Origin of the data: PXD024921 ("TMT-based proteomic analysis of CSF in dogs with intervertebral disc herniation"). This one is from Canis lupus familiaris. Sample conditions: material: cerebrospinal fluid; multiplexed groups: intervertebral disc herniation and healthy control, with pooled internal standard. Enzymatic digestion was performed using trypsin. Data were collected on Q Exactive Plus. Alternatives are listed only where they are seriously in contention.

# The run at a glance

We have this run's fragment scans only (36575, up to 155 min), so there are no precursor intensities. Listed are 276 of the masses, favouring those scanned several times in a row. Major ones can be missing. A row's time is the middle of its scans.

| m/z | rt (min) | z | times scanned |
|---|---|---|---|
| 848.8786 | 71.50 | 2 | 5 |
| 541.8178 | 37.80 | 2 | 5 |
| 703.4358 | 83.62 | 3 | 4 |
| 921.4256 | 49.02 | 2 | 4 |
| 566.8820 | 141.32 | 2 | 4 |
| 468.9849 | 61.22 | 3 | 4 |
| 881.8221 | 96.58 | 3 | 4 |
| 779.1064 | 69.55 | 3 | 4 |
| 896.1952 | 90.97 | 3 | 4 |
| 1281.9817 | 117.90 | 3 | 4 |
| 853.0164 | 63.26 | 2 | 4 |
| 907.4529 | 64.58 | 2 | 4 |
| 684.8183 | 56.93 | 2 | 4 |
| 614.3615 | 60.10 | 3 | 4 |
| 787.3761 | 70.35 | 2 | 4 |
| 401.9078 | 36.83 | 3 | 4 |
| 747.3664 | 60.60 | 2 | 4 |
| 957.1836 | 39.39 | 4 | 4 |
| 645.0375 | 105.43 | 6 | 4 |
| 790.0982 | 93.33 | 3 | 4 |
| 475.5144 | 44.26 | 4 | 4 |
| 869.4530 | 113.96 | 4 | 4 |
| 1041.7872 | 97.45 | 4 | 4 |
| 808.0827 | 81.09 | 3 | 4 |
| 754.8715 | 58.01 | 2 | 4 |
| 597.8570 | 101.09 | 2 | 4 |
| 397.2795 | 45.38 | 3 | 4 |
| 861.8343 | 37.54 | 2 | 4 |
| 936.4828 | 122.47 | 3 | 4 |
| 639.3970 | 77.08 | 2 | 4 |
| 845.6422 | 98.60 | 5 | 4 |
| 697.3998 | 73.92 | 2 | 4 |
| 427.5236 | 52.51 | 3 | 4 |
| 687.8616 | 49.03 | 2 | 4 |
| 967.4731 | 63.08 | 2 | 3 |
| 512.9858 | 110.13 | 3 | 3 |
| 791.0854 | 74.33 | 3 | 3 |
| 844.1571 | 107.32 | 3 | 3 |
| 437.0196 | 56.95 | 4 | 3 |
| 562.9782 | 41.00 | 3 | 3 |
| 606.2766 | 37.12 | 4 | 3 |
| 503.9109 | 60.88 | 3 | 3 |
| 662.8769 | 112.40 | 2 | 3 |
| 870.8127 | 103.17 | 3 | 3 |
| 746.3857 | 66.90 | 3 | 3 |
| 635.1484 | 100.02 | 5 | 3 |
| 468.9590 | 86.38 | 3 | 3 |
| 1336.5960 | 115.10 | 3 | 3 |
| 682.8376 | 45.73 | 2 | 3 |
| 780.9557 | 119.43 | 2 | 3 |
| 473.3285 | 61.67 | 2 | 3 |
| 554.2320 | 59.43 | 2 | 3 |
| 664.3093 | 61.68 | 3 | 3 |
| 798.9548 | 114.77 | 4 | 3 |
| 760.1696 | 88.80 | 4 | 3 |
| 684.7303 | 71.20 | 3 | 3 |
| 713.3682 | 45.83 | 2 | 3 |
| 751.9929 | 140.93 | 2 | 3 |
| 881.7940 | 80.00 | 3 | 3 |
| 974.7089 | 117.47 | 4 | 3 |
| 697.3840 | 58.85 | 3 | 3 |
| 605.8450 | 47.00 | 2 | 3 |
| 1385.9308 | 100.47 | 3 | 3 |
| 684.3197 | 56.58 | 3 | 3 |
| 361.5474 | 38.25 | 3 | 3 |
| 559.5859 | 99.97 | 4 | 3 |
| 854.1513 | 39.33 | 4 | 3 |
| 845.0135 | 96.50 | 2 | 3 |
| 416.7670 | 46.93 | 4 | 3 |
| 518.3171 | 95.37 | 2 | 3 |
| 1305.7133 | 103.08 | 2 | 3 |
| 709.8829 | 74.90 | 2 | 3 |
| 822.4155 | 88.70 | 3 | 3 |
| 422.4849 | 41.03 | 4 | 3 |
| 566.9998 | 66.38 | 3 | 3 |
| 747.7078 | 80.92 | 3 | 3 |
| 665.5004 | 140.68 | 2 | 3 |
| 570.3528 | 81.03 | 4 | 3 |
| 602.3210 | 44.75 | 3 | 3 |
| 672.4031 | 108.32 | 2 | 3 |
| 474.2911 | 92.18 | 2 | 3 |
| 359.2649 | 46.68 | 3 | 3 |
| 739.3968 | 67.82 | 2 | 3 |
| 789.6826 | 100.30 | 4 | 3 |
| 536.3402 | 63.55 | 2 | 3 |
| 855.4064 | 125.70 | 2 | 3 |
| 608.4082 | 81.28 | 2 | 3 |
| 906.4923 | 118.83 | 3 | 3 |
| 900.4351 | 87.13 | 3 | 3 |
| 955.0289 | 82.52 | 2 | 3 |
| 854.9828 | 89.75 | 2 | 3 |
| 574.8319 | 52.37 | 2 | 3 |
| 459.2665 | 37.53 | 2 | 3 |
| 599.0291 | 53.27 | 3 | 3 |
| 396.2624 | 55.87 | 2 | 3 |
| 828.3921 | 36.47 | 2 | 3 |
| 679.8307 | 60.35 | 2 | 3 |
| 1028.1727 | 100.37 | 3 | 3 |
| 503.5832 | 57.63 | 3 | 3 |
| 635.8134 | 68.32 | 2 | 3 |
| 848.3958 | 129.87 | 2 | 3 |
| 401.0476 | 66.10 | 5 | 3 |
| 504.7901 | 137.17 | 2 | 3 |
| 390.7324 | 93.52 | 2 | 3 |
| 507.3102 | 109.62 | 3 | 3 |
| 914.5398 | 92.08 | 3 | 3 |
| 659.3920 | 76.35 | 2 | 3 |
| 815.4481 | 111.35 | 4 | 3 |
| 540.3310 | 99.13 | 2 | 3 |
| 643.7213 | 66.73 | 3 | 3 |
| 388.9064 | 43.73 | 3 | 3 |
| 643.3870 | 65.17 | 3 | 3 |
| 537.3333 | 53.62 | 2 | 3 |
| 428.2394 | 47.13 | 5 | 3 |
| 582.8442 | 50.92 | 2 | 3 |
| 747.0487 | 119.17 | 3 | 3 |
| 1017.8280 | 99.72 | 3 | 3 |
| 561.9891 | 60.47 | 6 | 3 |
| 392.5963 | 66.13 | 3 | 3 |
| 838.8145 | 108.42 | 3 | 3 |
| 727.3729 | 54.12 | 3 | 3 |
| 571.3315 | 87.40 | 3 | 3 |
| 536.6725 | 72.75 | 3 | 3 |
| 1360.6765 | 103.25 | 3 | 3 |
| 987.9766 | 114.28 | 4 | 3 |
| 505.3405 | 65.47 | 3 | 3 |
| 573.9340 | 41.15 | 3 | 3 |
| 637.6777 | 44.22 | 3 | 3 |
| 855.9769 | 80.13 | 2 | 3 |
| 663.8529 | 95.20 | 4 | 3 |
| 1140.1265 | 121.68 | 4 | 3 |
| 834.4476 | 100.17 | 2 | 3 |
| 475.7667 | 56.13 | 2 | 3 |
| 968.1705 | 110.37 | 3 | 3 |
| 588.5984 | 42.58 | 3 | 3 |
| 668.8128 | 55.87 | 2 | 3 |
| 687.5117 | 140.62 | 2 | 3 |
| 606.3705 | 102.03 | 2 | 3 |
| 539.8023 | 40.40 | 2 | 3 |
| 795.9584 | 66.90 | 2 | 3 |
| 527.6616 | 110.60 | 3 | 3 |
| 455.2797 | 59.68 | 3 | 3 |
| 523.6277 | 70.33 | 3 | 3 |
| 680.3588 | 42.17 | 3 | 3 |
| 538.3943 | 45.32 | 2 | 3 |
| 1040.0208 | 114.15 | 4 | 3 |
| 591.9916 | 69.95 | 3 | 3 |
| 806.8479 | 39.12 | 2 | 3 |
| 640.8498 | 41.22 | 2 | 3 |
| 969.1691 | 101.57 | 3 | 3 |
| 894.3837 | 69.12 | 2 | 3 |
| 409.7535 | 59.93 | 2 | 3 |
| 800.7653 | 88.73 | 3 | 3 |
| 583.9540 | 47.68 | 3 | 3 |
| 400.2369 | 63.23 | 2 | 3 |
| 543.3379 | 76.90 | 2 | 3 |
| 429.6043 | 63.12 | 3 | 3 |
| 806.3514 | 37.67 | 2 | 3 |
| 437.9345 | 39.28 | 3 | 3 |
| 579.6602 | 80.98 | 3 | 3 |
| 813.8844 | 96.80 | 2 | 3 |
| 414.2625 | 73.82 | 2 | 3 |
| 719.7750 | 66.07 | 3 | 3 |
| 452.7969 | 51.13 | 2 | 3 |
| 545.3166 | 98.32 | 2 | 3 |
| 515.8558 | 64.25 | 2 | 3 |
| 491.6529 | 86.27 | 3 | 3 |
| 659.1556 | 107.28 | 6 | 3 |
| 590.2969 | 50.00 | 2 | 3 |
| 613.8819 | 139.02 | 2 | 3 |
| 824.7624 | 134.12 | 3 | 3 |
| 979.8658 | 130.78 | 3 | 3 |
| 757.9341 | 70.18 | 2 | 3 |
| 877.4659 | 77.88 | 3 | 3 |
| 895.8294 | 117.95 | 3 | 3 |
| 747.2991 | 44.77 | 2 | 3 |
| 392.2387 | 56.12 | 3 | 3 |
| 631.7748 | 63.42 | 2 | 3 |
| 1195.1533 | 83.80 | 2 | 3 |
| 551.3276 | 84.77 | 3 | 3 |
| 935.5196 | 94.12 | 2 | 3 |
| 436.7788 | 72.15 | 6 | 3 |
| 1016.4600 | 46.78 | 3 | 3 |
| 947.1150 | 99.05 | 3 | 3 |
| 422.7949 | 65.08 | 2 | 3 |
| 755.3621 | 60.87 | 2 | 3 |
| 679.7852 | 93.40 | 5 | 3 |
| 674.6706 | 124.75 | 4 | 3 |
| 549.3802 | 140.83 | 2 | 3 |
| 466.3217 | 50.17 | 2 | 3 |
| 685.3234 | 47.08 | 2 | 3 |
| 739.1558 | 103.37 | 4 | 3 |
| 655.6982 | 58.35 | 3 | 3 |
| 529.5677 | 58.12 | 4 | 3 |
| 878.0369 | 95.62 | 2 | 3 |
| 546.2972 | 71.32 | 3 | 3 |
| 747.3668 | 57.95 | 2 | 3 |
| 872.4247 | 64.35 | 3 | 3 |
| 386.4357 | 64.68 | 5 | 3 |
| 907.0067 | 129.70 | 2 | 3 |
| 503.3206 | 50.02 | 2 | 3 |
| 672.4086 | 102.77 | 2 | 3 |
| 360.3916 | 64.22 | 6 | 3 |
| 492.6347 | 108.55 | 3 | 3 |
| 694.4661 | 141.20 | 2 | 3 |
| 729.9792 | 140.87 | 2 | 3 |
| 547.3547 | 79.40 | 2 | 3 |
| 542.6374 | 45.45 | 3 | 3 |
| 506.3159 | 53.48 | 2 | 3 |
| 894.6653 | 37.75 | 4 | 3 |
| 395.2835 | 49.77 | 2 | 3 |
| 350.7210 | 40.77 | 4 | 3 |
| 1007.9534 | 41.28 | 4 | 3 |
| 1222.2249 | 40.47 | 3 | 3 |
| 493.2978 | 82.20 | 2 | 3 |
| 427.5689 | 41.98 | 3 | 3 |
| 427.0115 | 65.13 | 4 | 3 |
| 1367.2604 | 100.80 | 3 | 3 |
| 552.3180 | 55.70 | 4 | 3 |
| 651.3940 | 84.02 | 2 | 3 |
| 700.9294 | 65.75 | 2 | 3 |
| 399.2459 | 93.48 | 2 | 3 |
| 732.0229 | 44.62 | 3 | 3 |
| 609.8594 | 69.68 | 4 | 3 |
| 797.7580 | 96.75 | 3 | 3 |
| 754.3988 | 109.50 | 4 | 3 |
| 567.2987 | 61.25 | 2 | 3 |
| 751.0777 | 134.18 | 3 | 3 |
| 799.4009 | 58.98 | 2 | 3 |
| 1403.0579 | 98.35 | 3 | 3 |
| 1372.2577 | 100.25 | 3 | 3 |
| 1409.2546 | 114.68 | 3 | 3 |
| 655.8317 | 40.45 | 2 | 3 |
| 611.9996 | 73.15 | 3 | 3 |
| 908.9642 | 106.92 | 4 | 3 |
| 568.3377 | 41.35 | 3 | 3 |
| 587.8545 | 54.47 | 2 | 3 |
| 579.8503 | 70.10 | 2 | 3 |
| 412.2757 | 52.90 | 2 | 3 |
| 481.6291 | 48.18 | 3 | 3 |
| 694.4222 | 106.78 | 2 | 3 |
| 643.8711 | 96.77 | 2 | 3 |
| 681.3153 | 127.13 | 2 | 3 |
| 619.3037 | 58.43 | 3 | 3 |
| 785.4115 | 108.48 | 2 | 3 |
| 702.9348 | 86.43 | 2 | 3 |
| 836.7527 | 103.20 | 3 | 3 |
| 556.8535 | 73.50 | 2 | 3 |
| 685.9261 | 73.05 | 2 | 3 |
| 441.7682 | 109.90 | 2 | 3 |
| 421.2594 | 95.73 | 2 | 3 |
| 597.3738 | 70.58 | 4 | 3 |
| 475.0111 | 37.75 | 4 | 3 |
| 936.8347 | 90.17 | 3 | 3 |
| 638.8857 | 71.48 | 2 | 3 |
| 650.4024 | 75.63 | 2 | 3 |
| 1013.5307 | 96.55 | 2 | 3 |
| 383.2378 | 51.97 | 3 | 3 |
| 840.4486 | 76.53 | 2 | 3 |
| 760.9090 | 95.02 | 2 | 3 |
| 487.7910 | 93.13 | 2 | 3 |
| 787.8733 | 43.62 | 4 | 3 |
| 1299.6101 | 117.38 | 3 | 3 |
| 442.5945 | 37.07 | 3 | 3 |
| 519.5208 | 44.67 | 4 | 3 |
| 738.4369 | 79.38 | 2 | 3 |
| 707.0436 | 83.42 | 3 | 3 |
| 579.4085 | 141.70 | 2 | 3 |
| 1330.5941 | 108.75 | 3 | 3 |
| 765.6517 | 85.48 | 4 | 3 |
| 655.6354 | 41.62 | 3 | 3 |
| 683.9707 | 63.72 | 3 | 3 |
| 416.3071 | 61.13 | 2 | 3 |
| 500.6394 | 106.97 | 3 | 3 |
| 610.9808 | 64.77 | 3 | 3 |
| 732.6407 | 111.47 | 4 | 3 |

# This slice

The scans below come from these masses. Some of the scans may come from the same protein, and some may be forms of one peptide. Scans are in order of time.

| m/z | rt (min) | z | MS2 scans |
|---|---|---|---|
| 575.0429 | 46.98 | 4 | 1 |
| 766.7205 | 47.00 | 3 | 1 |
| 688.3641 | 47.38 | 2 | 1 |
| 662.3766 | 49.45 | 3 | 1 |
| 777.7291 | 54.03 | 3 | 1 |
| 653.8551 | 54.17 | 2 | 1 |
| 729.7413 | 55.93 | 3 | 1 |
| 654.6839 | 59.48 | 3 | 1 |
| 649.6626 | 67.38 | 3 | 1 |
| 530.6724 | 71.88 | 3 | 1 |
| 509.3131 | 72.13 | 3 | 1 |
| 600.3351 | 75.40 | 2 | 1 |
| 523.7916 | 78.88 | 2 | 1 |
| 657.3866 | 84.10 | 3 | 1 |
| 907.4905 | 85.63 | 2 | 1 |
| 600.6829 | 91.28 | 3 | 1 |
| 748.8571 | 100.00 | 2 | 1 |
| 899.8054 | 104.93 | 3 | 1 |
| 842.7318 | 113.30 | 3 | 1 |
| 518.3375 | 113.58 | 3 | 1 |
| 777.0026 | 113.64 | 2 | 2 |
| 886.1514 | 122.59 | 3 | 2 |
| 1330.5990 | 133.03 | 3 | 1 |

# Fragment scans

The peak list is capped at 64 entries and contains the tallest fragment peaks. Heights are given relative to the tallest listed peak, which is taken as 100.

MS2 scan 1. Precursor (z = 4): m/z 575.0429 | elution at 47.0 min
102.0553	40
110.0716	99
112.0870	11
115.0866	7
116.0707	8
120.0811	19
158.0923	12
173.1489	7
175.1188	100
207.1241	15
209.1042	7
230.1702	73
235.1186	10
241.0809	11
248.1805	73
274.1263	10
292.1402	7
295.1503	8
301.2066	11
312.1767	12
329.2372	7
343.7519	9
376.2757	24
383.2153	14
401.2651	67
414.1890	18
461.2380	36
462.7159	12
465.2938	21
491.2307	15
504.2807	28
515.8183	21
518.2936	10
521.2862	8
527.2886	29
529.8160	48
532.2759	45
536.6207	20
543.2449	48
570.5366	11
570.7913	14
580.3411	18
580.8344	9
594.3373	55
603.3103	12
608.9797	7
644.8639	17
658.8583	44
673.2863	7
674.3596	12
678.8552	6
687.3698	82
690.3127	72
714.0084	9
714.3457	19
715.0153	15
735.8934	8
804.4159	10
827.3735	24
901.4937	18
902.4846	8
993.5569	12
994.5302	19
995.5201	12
Interpretation: (+229.16)-VK(+229.16)DQEEEGPHFC(+57.02)AHR
Probability correct: 99%
From: Galectin-3-binding protein (CANT1, A0A8C0RWJ2)
Fragment matches:
102.0553,imm. E
110.0716,imm. H
112.0870,imm. R-NH3
120.0811,imm. F
158.0923,y1-NH3+
175.1188,y1+
207.1241,PH-CO internal
209.1042,AH internal
230.1702,tag ion
235.1186,PH internal
292.1402,GPH internal
295.1503,y2-NH3+
312.1767,y2+
329.2372,b1+
343.7519,b2++
383.2153,y3+
401.2651,b3++
414.1890,y6++
462.7159,y7++
465.2938,b4++
491.2307,y8++
529.8160,b5++
536.6207,b10+++
543.2449,y4+
570.5366,p-H2O++++
570.7913,p-NH3++++
594.3373,b6++
658.8583,b7++
673.2863,y5-NH3+
678.8552,b8-NH3++
687.3698,b8++
690.3127,y5+
735.8934,b9++
827.3735,y6+

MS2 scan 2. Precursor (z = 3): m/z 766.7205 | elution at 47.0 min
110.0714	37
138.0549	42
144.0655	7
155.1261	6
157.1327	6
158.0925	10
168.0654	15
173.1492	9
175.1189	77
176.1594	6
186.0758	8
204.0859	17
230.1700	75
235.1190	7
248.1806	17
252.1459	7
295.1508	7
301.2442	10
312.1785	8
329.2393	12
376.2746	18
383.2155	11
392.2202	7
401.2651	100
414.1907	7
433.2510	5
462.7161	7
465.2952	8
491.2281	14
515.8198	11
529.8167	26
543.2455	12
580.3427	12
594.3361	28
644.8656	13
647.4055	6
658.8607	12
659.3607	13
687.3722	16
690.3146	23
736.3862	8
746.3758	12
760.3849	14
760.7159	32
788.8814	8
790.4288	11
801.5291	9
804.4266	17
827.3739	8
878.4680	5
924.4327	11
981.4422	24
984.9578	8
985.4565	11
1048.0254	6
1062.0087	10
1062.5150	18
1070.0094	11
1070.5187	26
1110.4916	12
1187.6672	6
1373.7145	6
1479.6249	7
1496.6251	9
Interpretation: (+229.16)-VK(+229.16)DQEEEGPHFC(+57.02)AHR as its M+1 isotope
Probability correct: 99%
From: Galectin-3-binding protein (CANT1, A0A8C0RWJ2)
Fragment matches:
110.0714,imm. H
158.0925,y1-NH3+
175.1189,y1+
230.1700,tag ion
235.1190,PH internal
295.1508,y2-NH3+
301.2442,a1+
312.1785,y2+
329.2393,b1+
383.2155,y3+
401.2651,b3++
414.1907,y6++
462.7161,y7++
465.2952,b4++
491.2281,y8++
529.8167,b5++
543.2455,y4+
594.3361,b6++
658.8607,b7++
659.3607,b7++ 13C
687.3722,b8++
690.3146,y5+
760.3849,p-H2O+++
760.7159,p-NH3+++
801.5291,b3+
804.4266,b10++
827.3739,y6+
924.4327,y7+
981.4422,y8+
984.9578,y14++
985.4565,y14++ 13C
1110.4916,y9+
1187.6672,b6+
1496.6251,y12+

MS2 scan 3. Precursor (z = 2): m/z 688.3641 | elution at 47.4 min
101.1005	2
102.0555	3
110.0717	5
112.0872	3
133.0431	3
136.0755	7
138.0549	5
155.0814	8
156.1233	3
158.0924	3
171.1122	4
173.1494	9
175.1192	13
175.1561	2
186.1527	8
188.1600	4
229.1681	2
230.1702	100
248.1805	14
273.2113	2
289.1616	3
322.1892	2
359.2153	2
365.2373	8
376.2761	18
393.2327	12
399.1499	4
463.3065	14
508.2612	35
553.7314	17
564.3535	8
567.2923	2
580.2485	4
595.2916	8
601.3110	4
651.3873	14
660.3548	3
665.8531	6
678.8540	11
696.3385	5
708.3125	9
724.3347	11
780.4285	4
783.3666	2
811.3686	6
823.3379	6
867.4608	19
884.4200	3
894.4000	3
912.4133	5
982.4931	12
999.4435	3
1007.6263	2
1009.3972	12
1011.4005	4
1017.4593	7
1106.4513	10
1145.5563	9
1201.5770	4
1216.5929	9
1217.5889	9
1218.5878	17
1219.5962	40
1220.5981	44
Interpretation: (+229.16)-DSYDTTSK(+229.16) as its M+1 isotope
Probability correct: 30%
Other contenders: (+229.16)-DYSDTTSK(+229.16) as its M+1 isotope [15%]
The peaks leave doubt about the order of one residue pair.
From: Phosphatidylinositol polyphosphate 5-phosphatase type IV (A0A8C0M3F9), if the peptide is right
Fragment matches (best match):
136.0755,imm. Y
230.1702,tag ion
376.2761,y1+
463.3065,y2+
564.3535,y3+
567.2923,a3+
595.2916,b3+
678.8540,p-H2O++
780.4285,y5+
783.3666,a5+
811.3686,b5+
884.4200,a6+
894.4000,b6-H2O+
912.4133,b6+
999.4435,b7+

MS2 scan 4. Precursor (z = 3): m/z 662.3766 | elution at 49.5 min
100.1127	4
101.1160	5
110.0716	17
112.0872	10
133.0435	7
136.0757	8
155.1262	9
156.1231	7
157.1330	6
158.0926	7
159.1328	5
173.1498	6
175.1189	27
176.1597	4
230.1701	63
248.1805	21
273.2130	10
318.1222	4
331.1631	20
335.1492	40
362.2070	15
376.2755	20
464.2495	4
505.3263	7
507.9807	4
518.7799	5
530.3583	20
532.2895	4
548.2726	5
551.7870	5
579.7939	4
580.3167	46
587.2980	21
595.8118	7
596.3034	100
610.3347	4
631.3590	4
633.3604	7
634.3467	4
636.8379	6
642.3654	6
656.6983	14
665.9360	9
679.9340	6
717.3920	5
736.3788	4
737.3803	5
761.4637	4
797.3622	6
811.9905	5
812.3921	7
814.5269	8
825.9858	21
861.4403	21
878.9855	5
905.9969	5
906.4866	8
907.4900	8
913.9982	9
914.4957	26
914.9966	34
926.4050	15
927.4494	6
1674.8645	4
Interpretation: (+229.16)-K(+229.16)K(+229.16)DEGLYEC(+57.02)R
Probability correct: 99%
From: V-set and transmembrane domain containing 2A (VSTM2A, A0A8P0PHR0)
Fragment matches:
112.0872,imm. R-NH3
133.0435,imm. C(cam)
136.0757,imm. Y
158.0926,y1-NH3+
175.1189,y1+
230.1701,tag ion
318.1222,y2-NH3+
335.1492,y2+
530.3583,b3++
656.6983,p-NH3+++
679.9340,b6++
761.4637,b7++
797.3622,y6+
825.9858,b8++
905.9969,b9++
926.4050,y7+

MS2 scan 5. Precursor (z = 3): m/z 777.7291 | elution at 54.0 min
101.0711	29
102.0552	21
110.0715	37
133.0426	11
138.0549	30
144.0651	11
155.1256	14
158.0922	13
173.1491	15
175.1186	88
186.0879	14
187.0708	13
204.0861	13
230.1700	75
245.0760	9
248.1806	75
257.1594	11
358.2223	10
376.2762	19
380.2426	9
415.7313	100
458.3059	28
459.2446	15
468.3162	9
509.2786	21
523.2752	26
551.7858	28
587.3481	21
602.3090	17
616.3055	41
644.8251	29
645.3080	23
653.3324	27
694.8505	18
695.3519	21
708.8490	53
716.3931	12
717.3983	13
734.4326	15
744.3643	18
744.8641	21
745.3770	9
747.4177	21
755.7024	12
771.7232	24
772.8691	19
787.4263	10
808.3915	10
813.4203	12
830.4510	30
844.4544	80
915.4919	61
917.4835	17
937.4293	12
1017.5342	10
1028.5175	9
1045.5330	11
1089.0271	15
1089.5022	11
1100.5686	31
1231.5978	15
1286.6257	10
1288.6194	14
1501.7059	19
Interpretation: (+229.16)-RVTEDSQGEGQAGAEELAVR
Probability correct: 99%
From: Fibulin-2 (FBLN2, A0A8I3PEZ3)
Fragment matches:
101.0711,imm. Q
102.0552,imm. E
158.0922,y1-NH3+
175.1186,y1+
186.0879,QG internal
187.0708,GE internal
230.1700,tag ion
245.0760,ED internal
257.1594,y2-NH3+
358.2223,b4++
415.7313,b5++
458.3059,y4+
459.2446,b6++
468.3162,b2-NH3+
523.2752,b7++
551.7858,b8++
587.3481,y5+
616.3055,b9++
644.8251,b10++
708.8490,b11++
716.3931,y6+
744.3643,b12++
744.8641,b12++ 13C
771.7232,p-H2O+++
772.8691,b13++
787.4263,y7+
808.3915,b14++
813.4203,b5-NH3+
830.4510,b5+
844.4544,y8+
915.4919,y9+
917.4835,b6+
937.4293,b16++
1028.5175,b7-NH3+
1045.5330,b7+
1100.5686,y11+
1231.5978,b9+
1286.6257,y13+
1288.6194,b10+
1501.7059,y15+

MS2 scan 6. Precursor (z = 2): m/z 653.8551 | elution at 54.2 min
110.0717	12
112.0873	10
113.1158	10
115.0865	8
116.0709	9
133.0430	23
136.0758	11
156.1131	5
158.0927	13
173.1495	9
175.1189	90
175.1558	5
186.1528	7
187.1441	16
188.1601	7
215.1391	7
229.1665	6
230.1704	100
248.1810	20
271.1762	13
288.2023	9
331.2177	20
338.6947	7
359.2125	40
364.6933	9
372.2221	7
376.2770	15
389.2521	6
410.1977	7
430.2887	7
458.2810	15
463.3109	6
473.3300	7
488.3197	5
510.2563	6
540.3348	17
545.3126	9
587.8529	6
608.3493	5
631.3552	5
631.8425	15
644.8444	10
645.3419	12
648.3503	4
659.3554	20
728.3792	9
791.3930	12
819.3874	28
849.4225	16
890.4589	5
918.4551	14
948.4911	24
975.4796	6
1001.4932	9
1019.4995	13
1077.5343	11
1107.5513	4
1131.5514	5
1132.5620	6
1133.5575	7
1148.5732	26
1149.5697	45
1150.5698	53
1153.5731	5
Interpretation: (+229.16)-EVSNC(+57.02)VTIR
Probability correct: 99%
From: Integral membrane protein 2 (A0A8C0PF88)
Fragment matches:
112.0873,imm. R-NH3
133.0430,imm. C(cam)
158.0927,y1-NH3+
175.1189,y1+
187.1441,TI-CO internal
215.1391,TI internal
230.1704,tag ion
271.1762,y2-NH3+
288.2023,y2+
331.2177,a1+
359.2125,b1+
372.2221,y3-NH3+
389.2521,y3+
430.2887,a2+
458.2810,b2+
488.3197,y4+
545.3126,b3+
644.8444,p-H2O++
645.3419,p-NH3++
648.3503,y5+
659.3554,b4+
791.3930,a5+
819.3874,b5+
849.4225,y7+
890.4589,a6+
918.4551,b6+
948.4911,y8+
1001.4932,b7-H2O+
1019.4995,b7+

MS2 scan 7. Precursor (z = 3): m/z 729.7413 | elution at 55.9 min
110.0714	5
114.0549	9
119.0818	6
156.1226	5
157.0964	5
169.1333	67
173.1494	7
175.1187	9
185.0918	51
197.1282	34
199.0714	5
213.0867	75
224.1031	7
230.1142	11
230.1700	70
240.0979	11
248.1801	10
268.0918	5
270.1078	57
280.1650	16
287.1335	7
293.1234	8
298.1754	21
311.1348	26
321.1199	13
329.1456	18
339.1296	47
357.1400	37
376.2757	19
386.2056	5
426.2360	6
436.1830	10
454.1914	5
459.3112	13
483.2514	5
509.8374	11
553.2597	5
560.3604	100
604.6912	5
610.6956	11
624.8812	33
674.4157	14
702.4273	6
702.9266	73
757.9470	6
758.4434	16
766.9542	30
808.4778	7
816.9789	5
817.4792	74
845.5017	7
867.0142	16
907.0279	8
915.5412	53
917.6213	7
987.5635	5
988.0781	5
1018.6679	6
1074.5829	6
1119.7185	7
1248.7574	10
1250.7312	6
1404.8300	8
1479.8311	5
Interpretation: no confident match

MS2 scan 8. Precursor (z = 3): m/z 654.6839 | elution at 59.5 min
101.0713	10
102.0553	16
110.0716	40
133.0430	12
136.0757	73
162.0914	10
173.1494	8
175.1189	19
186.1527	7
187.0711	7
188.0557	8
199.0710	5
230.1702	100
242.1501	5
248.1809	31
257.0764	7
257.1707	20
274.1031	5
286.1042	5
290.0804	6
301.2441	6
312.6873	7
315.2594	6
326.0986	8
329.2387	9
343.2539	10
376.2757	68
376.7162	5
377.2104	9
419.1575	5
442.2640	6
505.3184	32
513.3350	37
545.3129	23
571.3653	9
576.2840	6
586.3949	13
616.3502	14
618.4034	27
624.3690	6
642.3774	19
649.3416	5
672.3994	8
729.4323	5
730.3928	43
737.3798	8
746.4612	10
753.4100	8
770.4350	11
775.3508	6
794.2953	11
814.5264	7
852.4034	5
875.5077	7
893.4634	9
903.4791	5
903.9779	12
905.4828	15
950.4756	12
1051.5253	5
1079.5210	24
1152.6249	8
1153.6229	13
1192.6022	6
Interpretation: (+229.16)-VTDANYGELQEHK(+229.16)
Probability correct: 99%
From: V-set and transmembrane domain containing 2A (VSTM2A, A0A8P0PHR0)
Fragment matches:
101.0713,imm. Q
102.0553,imm. E
110.0716,imm. H
136.0757,imm. Y
187.0711,DA internal
230.1702,tag ion
242.1501,LQ internal
257.1707,y2++
301.2441,a1+
312.6873,y3-H2O++
329.2387,b1+
376.2757,y1+
376.7162,y4-H2O++
377.2104,y4-NH3++
442.2640,y5++
513.3350,y2+
545.3129,b3+
616.3502,b4+
624.3690,y3-H2O+
642.3774,y3+
730.3928,b5+
753.4100,y4-NH3+
770.4350,y4+
893.4634,b6+
950.4756,b7+
1051.5253,a8+
1079.5210,b8+
1192.6022,b9+

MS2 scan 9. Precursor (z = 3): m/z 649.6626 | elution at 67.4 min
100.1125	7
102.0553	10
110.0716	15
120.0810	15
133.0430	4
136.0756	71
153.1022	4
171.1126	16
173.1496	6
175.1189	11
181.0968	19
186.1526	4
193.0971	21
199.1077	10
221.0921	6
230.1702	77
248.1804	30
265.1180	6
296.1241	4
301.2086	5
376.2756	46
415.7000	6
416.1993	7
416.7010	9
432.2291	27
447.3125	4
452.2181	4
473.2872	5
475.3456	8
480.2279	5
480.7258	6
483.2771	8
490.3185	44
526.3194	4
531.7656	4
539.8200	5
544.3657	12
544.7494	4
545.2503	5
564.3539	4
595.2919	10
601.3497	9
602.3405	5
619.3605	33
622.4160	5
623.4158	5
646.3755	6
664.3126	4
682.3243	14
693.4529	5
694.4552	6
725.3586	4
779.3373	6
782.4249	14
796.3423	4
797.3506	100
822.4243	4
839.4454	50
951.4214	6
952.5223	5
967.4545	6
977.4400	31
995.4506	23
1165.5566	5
Interpretation: (+229.16)-SDYSDPTIGYENK(+229.16)
Probability correct: 99%
From: Galectin-3-binding protein (CANT1, A0A8C0RWJ2)
Fragment matches:
102.0553,imm. E
136.0756,imm. Y
171.1126,IG internal
181.0968,PT-H2O internal
193.0971,GY-CO internal
199.1077,PT internal
221.0921,GY internal
230.1702,tag ion
376.2756,y1+
432.2291,b2+
473.2872,y2-NH3+
490.3185,y2+
595.2919,b3+
601.3497,y3-H2O+
602.3405,y3-NH3+
619.3605,y3+
664.3126,b4-H2O+
682.3243,b4+
779.3373,b5-H2O+
782.4249,y4+
797.3506,b5+
822.4243,y5-NH3+
839.4454,y5+
952.5223,y6+
967.4545,a7+
977.4400,b7-H2O+
995.4506,b7+
1165.5566,b9+

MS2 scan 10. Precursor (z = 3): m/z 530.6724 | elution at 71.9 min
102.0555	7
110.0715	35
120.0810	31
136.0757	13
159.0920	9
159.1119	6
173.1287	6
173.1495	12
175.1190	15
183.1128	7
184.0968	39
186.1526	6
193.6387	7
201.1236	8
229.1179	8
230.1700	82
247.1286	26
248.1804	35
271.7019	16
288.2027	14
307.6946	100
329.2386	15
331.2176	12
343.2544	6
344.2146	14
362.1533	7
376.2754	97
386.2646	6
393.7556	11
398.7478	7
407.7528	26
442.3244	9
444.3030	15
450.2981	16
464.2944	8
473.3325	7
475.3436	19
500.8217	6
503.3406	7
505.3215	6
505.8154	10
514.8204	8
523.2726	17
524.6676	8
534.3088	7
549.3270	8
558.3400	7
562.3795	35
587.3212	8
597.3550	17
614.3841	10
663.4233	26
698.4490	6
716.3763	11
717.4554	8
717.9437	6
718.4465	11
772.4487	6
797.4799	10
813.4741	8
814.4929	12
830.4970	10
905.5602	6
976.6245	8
Interpretation: (+229.16)-RLDISLTSVK(+229.16)
Probability correct: 99%
From: Galectin-3-binding protein (CANT1, A0A8C0RWJ2)
Fragment matches:
173.1287,IS-CO internal
183.1128,IS-H2O internal
193.6387,b1++
201.1236,IS internal
229.1179,LD internal
230.1700,tag ion
307.6946,b3++
376.2754,y1+
398.7478,b5-H2O++
407.7528,b5++
464.2944,b6++
475.3436,y2+
505.8154,b7-H2O++
514.8204,b7++
524.6676,p-H2O+++
549.3270,b8-H2O++
558.3400,b8++
562.3795,y3+
597.3550,b3-NH3+
614.3841,b3+
663.4233,y4+
797.4799,b5-NH3+
814.4929,b5+
976.6245,y7+

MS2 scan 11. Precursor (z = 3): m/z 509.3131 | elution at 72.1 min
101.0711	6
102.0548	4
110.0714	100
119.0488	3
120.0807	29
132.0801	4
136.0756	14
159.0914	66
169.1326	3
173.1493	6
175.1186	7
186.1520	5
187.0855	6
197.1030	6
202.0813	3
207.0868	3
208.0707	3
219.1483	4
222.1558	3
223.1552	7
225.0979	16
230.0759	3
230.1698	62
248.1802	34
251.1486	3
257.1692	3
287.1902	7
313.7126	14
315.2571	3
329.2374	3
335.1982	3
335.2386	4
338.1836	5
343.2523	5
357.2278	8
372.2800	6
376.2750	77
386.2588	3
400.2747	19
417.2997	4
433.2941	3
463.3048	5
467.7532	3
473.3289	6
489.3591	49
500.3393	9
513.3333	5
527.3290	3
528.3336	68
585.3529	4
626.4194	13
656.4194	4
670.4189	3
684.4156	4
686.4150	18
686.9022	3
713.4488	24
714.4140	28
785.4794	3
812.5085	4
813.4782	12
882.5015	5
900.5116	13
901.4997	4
Interpretation: none found

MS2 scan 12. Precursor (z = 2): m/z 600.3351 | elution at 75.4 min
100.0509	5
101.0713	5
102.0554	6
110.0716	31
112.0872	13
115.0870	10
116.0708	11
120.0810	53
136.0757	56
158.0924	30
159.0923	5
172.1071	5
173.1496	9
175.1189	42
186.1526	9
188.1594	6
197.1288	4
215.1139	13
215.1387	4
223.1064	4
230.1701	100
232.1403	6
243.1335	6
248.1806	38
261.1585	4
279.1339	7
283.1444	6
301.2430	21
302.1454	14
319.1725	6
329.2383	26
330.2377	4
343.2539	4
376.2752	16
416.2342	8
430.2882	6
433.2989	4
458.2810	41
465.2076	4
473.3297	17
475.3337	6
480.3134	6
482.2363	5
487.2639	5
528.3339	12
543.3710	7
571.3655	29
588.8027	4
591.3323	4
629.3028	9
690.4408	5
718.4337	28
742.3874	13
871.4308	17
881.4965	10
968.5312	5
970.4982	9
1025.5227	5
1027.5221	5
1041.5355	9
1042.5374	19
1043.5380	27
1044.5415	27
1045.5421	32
Interpretation: (+229.16)-VEIFYSGR
Probability correct: 99%
From: Galectin-3-binding protein (CANT1, A0A8C0RWJ2)
Fragment matches:
102.0554,imm. E
112.0872,imm. R-NH3
120.0810,imm. F
136.0757,imm. Y
158.0924,y1-NH3+
175.1189,y1+
215.1139,y2-NH3+
215.1387,EI-CO internal
230.1701,tag ion
232.1403,y2+
243.1335,EI internal
261.1585,IF internal
301.2430,a1+
302.1454,y3-NH3+
319.1725,y3+
329.2383,b1+
430.2882,a2+
458.2810,b2+
465.2076,y4-NH3+
482.2363,y4+
543.3710,a3+
571.3655,b3+
591.3323,p-H2O++
629.3028,y5+
690.4408,a4+
718.4337,b4+
742.3874,y6+
871.4308,y7+
881.4965,b5+
968.5312,b6+

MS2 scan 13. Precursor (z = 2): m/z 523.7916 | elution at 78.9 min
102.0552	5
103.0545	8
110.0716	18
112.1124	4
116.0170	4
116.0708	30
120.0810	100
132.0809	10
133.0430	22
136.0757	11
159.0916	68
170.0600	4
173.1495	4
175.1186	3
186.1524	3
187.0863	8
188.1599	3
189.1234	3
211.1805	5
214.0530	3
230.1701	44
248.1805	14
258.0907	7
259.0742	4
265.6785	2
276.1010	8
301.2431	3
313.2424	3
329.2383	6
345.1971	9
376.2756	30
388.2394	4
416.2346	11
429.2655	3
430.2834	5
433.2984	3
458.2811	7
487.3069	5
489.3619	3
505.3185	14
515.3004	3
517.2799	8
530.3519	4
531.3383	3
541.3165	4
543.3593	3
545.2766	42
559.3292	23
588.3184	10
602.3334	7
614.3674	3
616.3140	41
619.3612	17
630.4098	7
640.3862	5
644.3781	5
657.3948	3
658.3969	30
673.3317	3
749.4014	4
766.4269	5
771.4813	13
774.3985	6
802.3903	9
Interpretation: (+229.16)-VETVIC(+57.02)P
Probability correct: 99%
From: Integral membrane protein 2 (A0A8C0PF88)
Fragment matches:
102.0552,imm. E
116.0708,y1+
133.0430,imm. C(cam)
230.1701,tag ion
258.0907,y2-H2O+
276.1010,y2+
301.2431,a1+
329.2383,b1+
430.2834,a2+
458.2811,b2+
531.3383,a3+
541.3165,b3-H2O+
559.3292,b3+
640.3862,b4-H2O+
658.3969,b4+
771.4813,b5+

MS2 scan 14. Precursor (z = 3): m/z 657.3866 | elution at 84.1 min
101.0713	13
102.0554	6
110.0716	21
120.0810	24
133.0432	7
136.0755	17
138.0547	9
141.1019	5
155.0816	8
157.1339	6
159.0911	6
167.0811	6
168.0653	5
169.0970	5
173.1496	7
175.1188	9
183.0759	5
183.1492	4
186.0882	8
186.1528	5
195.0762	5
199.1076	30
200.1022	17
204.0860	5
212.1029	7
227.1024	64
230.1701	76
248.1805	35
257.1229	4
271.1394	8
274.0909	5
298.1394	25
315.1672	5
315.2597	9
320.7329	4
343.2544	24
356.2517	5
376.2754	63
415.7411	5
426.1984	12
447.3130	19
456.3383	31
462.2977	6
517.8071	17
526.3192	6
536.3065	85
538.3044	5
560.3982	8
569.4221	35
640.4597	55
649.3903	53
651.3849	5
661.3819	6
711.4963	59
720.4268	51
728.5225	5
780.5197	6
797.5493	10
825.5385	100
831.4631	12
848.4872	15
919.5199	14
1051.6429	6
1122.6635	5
Interpretation: (+229.16)-LILAANPEAQALC(+57.02)K(+229.16)
Probability correct: 99%
From: Galectin-3-binding protein (CANT1, A0A8C0RWJ2)
Fragment matches:
101.0713,imm. Q
102.0554,imm. E
133.0432,imm. C(cam)
186.0882,AN internal
199.1076,PE-CO internal
200.1022,AQ internal
212.1029,NP internal
227.1024,PE internal
230.1701,tag ion
257.1229,AAN internal
271.1394,AQA internal
298.1394,PEA internal
315.2597,a1+
343.2544,b1+
376.2754,y1+
426.1984,PEAQ internal
456.3383,b2+
536.3065,y2+
569.4221,b3+
640.4597,b4+
649.3903,y3+
651.3849,p-H2O+++
711.4963,b5+
720.4268,y4+
797.5493,a6+
825.5385,b6+
831.4631,y5-NH3+
848.4872,y5+
919.5199,y6+
1051.6429,b8+
1122.6635,b9+

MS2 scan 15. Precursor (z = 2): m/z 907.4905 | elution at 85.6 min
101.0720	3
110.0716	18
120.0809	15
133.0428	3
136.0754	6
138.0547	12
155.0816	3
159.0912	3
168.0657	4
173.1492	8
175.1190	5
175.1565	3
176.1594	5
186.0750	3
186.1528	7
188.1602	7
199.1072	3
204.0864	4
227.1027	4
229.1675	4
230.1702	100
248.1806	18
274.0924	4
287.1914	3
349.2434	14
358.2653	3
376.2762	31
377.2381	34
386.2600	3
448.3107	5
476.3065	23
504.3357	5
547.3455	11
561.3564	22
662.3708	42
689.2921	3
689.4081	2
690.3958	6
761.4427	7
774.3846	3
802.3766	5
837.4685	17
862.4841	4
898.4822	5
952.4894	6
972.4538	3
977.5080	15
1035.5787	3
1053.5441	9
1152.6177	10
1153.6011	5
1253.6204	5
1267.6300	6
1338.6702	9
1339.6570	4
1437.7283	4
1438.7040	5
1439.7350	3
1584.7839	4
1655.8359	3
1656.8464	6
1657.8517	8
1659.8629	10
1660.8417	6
Interpretation: (+229.16)-FVADVTDFEGQK(+229.16)
Probability correct: 99%
From: Galectin-3-binding protein (CANT1, A0A8C0RWJ2)
Fragment matches:
101.0720,imm. Q
120.0809,imm. F
230.1702,tag ion
349.2434,a1+
358.2653,y1-H2O+
376.2762,y1+
377.2381,b1+
448.3107,a2+
476.3065,b2+
504.3357,y2+
547.3455,b3+
561.3564,y3+
662.3708,b4+
690.3958,y4+
761.4427,b5+
837.4685,y5+
862.4841,b6+
898.4822,p-H2O++
952.4894,y6+
977.5080,b7+
1053.5441,y7+
1152.6177,y8+
1253.6204,b9+
1267.6300,y9+
1338.6702,y10+
1437.7283,y11+
1438.7040,b11+

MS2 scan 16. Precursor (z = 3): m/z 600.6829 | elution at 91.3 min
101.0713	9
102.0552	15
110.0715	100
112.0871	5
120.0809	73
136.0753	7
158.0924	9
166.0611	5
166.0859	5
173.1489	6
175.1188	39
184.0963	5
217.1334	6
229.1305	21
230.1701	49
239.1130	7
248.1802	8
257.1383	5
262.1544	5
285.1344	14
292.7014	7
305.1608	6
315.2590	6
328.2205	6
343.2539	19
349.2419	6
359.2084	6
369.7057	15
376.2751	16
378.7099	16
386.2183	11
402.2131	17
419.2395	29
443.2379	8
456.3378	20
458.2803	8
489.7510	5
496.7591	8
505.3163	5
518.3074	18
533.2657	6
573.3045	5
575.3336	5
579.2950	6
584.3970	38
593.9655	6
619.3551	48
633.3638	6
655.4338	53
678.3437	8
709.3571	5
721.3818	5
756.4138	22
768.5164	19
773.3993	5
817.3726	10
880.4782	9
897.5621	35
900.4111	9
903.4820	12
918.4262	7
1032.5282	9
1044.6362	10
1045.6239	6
Interpretation: (+229.16)-ILQALEFHTVPFR
Probability correct: 99%
From: Galectin-3-binding protein (CANT1, A0A8C0RWJ2)
Fragment matches:
101.0713,imm. Q
102.0552,imm. E
110.0715,imm. H
112.0871,imm. R-NH3
120.0809,imm. F
158.0924,y1-NH3+
175.1188,y1+
230.1701,tag ion
239.1130,HT internal
257.1383,FH-CO internal
285.1344,FH internal
305.1608,y2-NH3+
315.2590,a1+
343.2539,b1+
369.7057,y6-H2O++
378.7099,y6++
402.2131,y3-NH3+
419.2395,y3+
443.2379,y7-H2O++
456.3378,b2+
518.3074,y4+
573.3045,y9++
584.3970,b3+
619.3551,y5+
633.3638,b9-NH3++
655.4338,b4+
756.4138,y6+
768.5164,b5+
897.5621,b6+
903.4820,y7+
1032.5282,y8+
1044.6362,b7+

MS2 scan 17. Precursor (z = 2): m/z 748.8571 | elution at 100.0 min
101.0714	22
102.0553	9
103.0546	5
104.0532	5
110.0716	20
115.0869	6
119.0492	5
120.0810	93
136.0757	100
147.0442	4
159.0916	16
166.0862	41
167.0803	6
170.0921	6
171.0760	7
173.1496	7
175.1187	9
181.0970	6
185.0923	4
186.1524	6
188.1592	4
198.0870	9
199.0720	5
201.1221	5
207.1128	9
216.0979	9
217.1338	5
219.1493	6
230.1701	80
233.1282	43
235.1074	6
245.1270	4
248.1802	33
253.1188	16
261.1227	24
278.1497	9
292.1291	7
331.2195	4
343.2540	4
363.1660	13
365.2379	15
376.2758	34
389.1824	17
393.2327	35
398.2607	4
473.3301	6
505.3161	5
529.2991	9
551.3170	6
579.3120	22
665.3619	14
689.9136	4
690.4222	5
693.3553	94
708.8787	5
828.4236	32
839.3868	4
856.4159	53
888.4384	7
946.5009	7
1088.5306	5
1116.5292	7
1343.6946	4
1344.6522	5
Interpretation: (+229.16)-YWNYPYQSF
Probability correct: 99%
From: Galectin-3-binding protein (CANT1, A0A8C0RWJ2)
Fragment matches:
101.0714,imm. Q
120.0810,imm. F
136.0757,imm. Y
159.0916,imm. W
166.0862,y1+
198.0870,QS-H2O internal
216.0979,QS internal
230.1701,tag ion
233.1282,YP-CO internal
235.1074,y2-H2O+
253.1188,y2+
261.1227,YP internal
292.1291,YQ internal
363.1660,y3-H2O+
365.2379,a1+
389.1824,PYQ internal
393.2327,b1+
551.3170,a2+
579.3120,b2+
665.3619,a3+
693.3553,b3+
828.4236,a4+
839.3868,b4-NH3+
856.4159,b4+
1116.5292,b6+

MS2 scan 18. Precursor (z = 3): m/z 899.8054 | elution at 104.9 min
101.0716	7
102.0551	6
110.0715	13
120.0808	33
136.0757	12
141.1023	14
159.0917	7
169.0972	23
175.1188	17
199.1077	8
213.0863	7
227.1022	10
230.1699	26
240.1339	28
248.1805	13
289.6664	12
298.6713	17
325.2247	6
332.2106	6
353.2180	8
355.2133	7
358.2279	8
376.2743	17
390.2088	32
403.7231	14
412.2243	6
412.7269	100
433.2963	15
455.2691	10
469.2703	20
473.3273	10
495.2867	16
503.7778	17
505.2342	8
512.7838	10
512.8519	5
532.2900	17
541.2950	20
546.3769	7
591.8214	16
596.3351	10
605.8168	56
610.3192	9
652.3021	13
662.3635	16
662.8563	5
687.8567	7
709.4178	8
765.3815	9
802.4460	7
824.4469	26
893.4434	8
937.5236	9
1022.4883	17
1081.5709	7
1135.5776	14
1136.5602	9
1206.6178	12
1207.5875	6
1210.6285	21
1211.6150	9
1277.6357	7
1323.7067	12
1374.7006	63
Interpretation: (+229.16)-GAHTLDLSGELPAALEQIFDSQR
Probability correct: 99%
From: Galectin-3-binding protein (CANT1, A0A8C0RWJ2)
Fragment matches:
101.0716,imm. Q
102.0551,imm. E
110.0715,imm. H
120.0808,imm. F
141.1023,PA-CO internal
169.0972,PA internal
175.1188,y1+
230.1699,tag ion
240.1339,PAA internal
289.6664,b4-H2O++
298.6713,b4++
353.2180,LPAA internal
355.2133,b5++
358.2279,b2+
390.2088,y3+
403.7231,b6-H2O++
412.7269,b6++
469.2703,b7++
495.2867,b3+
503.7778,b8-H2O++
505.2342,y4+
512.7838,b8++
532.2900,b9-H2O++
541.2950,b9++
596.3351,b4+
605.8168,b10++
610.3192,PAALEQ internal
652.3021,y5+
662.3635,b11++
687.8567,y12++
709.4178,b5+
765.3815,y6+
824.4469,b6+
893.4434,y7+
937.5236,b7+
1022.4883,y8+
1081.5709,b9+
1135.5776,y9+
1206.6178,y10+
1210.6285,b10+
1277.6357,y11+
1323.7067,b11+
1374.7006,y12+

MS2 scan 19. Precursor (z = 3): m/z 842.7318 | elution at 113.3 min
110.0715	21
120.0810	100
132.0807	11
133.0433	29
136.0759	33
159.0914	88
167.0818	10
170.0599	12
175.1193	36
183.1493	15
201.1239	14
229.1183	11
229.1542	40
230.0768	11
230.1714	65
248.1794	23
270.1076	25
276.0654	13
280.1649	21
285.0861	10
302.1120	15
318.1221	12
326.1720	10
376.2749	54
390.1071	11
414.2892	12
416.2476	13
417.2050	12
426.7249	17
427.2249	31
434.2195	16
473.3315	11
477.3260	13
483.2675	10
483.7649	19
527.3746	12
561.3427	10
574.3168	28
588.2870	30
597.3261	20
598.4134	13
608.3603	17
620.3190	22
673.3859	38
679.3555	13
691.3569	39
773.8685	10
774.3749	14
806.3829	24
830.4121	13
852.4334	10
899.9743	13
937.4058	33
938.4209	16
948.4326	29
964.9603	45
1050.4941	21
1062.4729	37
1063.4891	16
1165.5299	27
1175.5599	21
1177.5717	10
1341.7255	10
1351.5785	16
Interpretation: (+229.16)-WGTVC(+57.02)DNLWDLMDASVVC(+57.02)R
Probability correct: 99%
From: Galectin-3-binding protein (CANT1, A0A8C0RWJ2)
Fragment matches:
133.0433,imm. C(cam)
159.0914,imm. W
175.1193,y1+
230.1714,tag ion
318.1221,y2-NH3+
390.1071,C(+57.02)DN internal
416.2476,b1+
434.2195,y3+
574.3168,b3+
620.3190,y5+
673.3859,b4+
691.3569,y6+
806.3829,y7+
937.4058,y8+
948.4326,b6+
1050.4941,y9+
1062.4729,b7+
1165.5299,y10+
1175.5599,b8+

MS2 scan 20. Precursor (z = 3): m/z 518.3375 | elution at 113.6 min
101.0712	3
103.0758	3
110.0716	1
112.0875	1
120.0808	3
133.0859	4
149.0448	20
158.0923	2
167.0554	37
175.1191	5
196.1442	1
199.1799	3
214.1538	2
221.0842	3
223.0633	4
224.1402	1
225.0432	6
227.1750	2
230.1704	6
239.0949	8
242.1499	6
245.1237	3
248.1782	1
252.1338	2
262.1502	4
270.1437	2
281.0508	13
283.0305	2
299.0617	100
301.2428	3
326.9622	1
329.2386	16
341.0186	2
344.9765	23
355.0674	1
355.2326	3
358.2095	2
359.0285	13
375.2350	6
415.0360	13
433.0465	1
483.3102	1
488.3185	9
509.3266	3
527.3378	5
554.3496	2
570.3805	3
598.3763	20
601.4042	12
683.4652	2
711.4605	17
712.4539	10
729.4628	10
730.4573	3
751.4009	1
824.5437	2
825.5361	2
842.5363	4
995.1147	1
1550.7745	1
Interpretation: (+229.16)-VPTALLQLLLSR
Probability correct: 99%
From: Galectin-3-binding protein (CANT1, A0A8C0RWJ2)
Fragment matches:
101.0712,imm. Q
112.0875,imm. R-NH3
158.0923,y1-NH3+
175.1191,y1+
230.1704,tag ion
245.1237,y2-NH3+
252.1338,PTA-H2O internal
262.1502,y2+
270.1437,PTA internal
301.2428,a1+
329.2386,b1+
355.2326,LLQ internal
358.2095,y3-NH3+
375.2350,y3+
488.3185,y4+
509.3266,b3-H2O+
527.3378,b3+
570.3805,a4+
598.3763,b4+
601.4042,y5+
683.4652,a5+
711.4605,b5+
729.4628,y6+
824.5437,b6+

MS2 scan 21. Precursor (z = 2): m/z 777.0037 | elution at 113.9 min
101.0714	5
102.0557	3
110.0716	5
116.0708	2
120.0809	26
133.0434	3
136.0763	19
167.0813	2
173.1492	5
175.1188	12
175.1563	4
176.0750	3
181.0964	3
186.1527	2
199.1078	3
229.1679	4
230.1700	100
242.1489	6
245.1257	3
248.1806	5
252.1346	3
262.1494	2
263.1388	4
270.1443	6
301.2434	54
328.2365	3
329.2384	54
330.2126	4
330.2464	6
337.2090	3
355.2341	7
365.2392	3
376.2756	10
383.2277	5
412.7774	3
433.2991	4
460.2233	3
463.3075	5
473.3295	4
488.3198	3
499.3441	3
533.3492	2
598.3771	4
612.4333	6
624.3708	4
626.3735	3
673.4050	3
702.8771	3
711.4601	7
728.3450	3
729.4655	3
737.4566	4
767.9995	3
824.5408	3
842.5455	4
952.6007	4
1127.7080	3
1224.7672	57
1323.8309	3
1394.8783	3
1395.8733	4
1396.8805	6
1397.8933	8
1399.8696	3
Same neutral mass as scan 20, at another charge and at about the same time. Recurring here: scan 20's b1+, b4+, b5+, b6+, y1+, y2+, y4+ and y6+.
Interpretation: (+229.16)-VPTALLQLLLSR
Probability correct: 99%
From: Galectin-3-binding protein (CANT1, A0A8C0RWJ2)
Fragment matches:
101.0714,imm. Q
175.1188,y1+
181.0964,PT-H2O internal
199.1078,PT internal
230.1700,tag ion
242.1489,LQ internal
245.1257,y2-NH3+
252.1346,PTA-H2O internal
262.1494,y2+
270.1443,PTA internal
301.2434,a1+
329.2384,b1+
355.2341,LLQ internal
365.2392,y6++
383.2277,PTAL internal
488.3198,y4+
499.3441,a3+
598.3771,b4+
624.3708,PTALLQ internal
711.4601,b5+
729.4655,y6+
767.9995,p-H2O++
824.5408,b6+
842.5455,y7+
952.6007,b7+
1127.7080,y10+
1224.7672,y11+

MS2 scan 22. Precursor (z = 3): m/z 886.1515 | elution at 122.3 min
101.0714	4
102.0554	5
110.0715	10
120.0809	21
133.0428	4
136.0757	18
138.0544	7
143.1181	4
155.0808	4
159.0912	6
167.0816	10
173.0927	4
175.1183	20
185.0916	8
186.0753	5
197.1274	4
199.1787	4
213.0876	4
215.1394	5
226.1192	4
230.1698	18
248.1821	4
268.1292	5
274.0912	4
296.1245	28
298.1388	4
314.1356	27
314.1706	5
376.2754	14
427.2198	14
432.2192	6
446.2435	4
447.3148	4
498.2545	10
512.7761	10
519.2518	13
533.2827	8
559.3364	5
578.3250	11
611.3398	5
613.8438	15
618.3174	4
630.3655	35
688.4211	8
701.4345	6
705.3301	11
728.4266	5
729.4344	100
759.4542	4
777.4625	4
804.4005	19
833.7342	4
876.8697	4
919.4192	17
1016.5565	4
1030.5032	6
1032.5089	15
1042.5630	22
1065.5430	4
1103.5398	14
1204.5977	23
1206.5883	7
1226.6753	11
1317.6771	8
Interpretation: (+229.16)-SELAVPSELALLTALDVWSQER
Probability correct: 99%
From: Galectin-3-binding protein (CANT1, A0A8C0RWJ2)
Fragment matches:
101.0714,imm. Q
102.0554,imm. E
155.0808,TA-H2O internal
159.0912,imm. W
167.0816,PS-H2O internal
173.0927,TA internal
175.1183,y1+
185.0916,PS internal
197.1274,VP internal
215.1394,LT internal
230.1698,tag ion
296.1245,PSE-H2O internal
314.1356,PSE internal
314.1706,ELA internal
427.2198,PSEL internal
432.2192,y3+
446.2435,b2+
498.2545,PSELA internal
519.2518,y4+
611.3398,PSELAL internal
630.3655,b4+
701.4345,a5+
705.3301,y5+
729.4344,b5+
804.4005,y6+
919.4192,y7+
1032.5089,y8+
1042.5630,b8+
1103.5398,y9+
1204.5977,y10+
1226.6753,b10+
1317.6771,y11+

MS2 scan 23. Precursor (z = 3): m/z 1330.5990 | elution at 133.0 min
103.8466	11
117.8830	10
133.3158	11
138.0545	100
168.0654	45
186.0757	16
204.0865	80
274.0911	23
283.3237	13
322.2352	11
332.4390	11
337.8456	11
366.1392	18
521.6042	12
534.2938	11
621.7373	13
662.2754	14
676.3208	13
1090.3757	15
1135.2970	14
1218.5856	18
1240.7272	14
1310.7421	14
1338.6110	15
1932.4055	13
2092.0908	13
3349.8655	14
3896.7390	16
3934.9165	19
Interpretation: none found

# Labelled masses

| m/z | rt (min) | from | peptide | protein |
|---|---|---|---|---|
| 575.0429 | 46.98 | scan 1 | (+229.16)-VK(+229.16)DQEEEGPHFC(+57.02)AHR | CANT1 |
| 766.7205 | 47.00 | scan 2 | (+229.16)-VK(+229.16)DQEEEGPHFC(+57.02)AHR as its M+1 isotope | CANT1 |
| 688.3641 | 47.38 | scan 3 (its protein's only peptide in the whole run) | (+229.16)-DSYDTTSK(+229.16) as its M+1 isotope (only a guess) | Phosphatidylinositol polyphosphate 5-phosphatase type IV (A0A8C0M3F9), if the peptide is right (rests on one peptide) |
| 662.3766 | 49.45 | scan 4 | (+229.16)-K(+229.16)K(+229.16)DEGLYEC(+57.02)R | VSTM2A |
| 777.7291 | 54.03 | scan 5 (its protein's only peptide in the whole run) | (+229.16)-RVTEDSQGEGQAGAEELAVR | FBLN2 (rests on one peptide) |
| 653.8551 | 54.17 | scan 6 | (+229.16)-EVSNC(+57.02)VTIR | Integral membrane protein 2 (A0A8C0PF88) |
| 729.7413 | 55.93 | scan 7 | unassigned | - |
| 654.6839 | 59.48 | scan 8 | (+229.16)-VTDANYGELQEHK(+229.16) | VSTM2A |
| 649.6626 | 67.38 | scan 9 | (+229.16)-SDYSDPTIGYENK(+229.16) | CANT1 |
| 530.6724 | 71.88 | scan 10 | (+229.16)-RLDISLTSVK(+229.16) | CANT1 |
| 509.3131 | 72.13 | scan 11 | unassigned | - |
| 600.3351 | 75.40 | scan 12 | (+229.16)-VEIFYSGR | CANT1 |
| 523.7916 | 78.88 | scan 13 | (+229.16)-VETVIC(+57.02)P | Integral membrane protein 2 (A0A8C0PF88) |
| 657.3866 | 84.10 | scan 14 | (+229.16)-LILAANPEAQALC(+57.02)K(+229.16) | CANT1 |
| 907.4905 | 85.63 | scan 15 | (+229.16)-FVADVTDFEGQK(+229.16) | CANT1 |
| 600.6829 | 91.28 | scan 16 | (+229.16)-ILQALEFHTVPFR | CANT1 |
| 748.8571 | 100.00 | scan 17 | (+229.16)-YWNYPYQSF | CANT1 |
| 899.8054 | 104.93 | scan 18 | (+229.16)-GAHTLDLSGELPAALEQIFDSQR | CANT1 |
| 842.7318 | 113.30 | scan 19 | (+229.16)-WGTVC(+57.02)DNLWDLMDASVVC(+57.02)R | CANT1 |
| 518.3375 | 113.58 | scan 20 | (+229.16)-VPTALLQLLLSR | CANT1 |
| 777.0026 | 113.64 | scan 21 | (+229.16)-VPTALLQLLLSR | CANT1 |
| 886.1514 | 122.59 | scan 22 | (+229.16)-SELAVPSELALLTALDVWSQER | CANT1 |
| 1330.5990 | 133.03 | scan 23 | unassigned | - |

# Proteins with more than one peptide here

- Scans 1, 2, 9, 10, 12, 14, 15, 16, 17, 18, 19, 20, 21 and 22: 12 peptides of Galectin-3-binding protein (CANT1, A0A8C0RWJ2). These scans cover residues 414-440, 506-528, 538-566, 595-604, 678-711, 756-768, 804-812, 860-872 and 881-892 of its 936 residues.
- Scans 4 and 8: 2 peptides of V-set and transmembrane domain containing 2A (VSTM2A, A0A8P0PHR0). These scans cover residues 304-326 of its 421 residues.
- Scans 6 and 13: 2 peptides of Integral membrane protein 2 (A0A8C0PF88). These scans cover residues 253-261 and 269-275 of its 275 residues.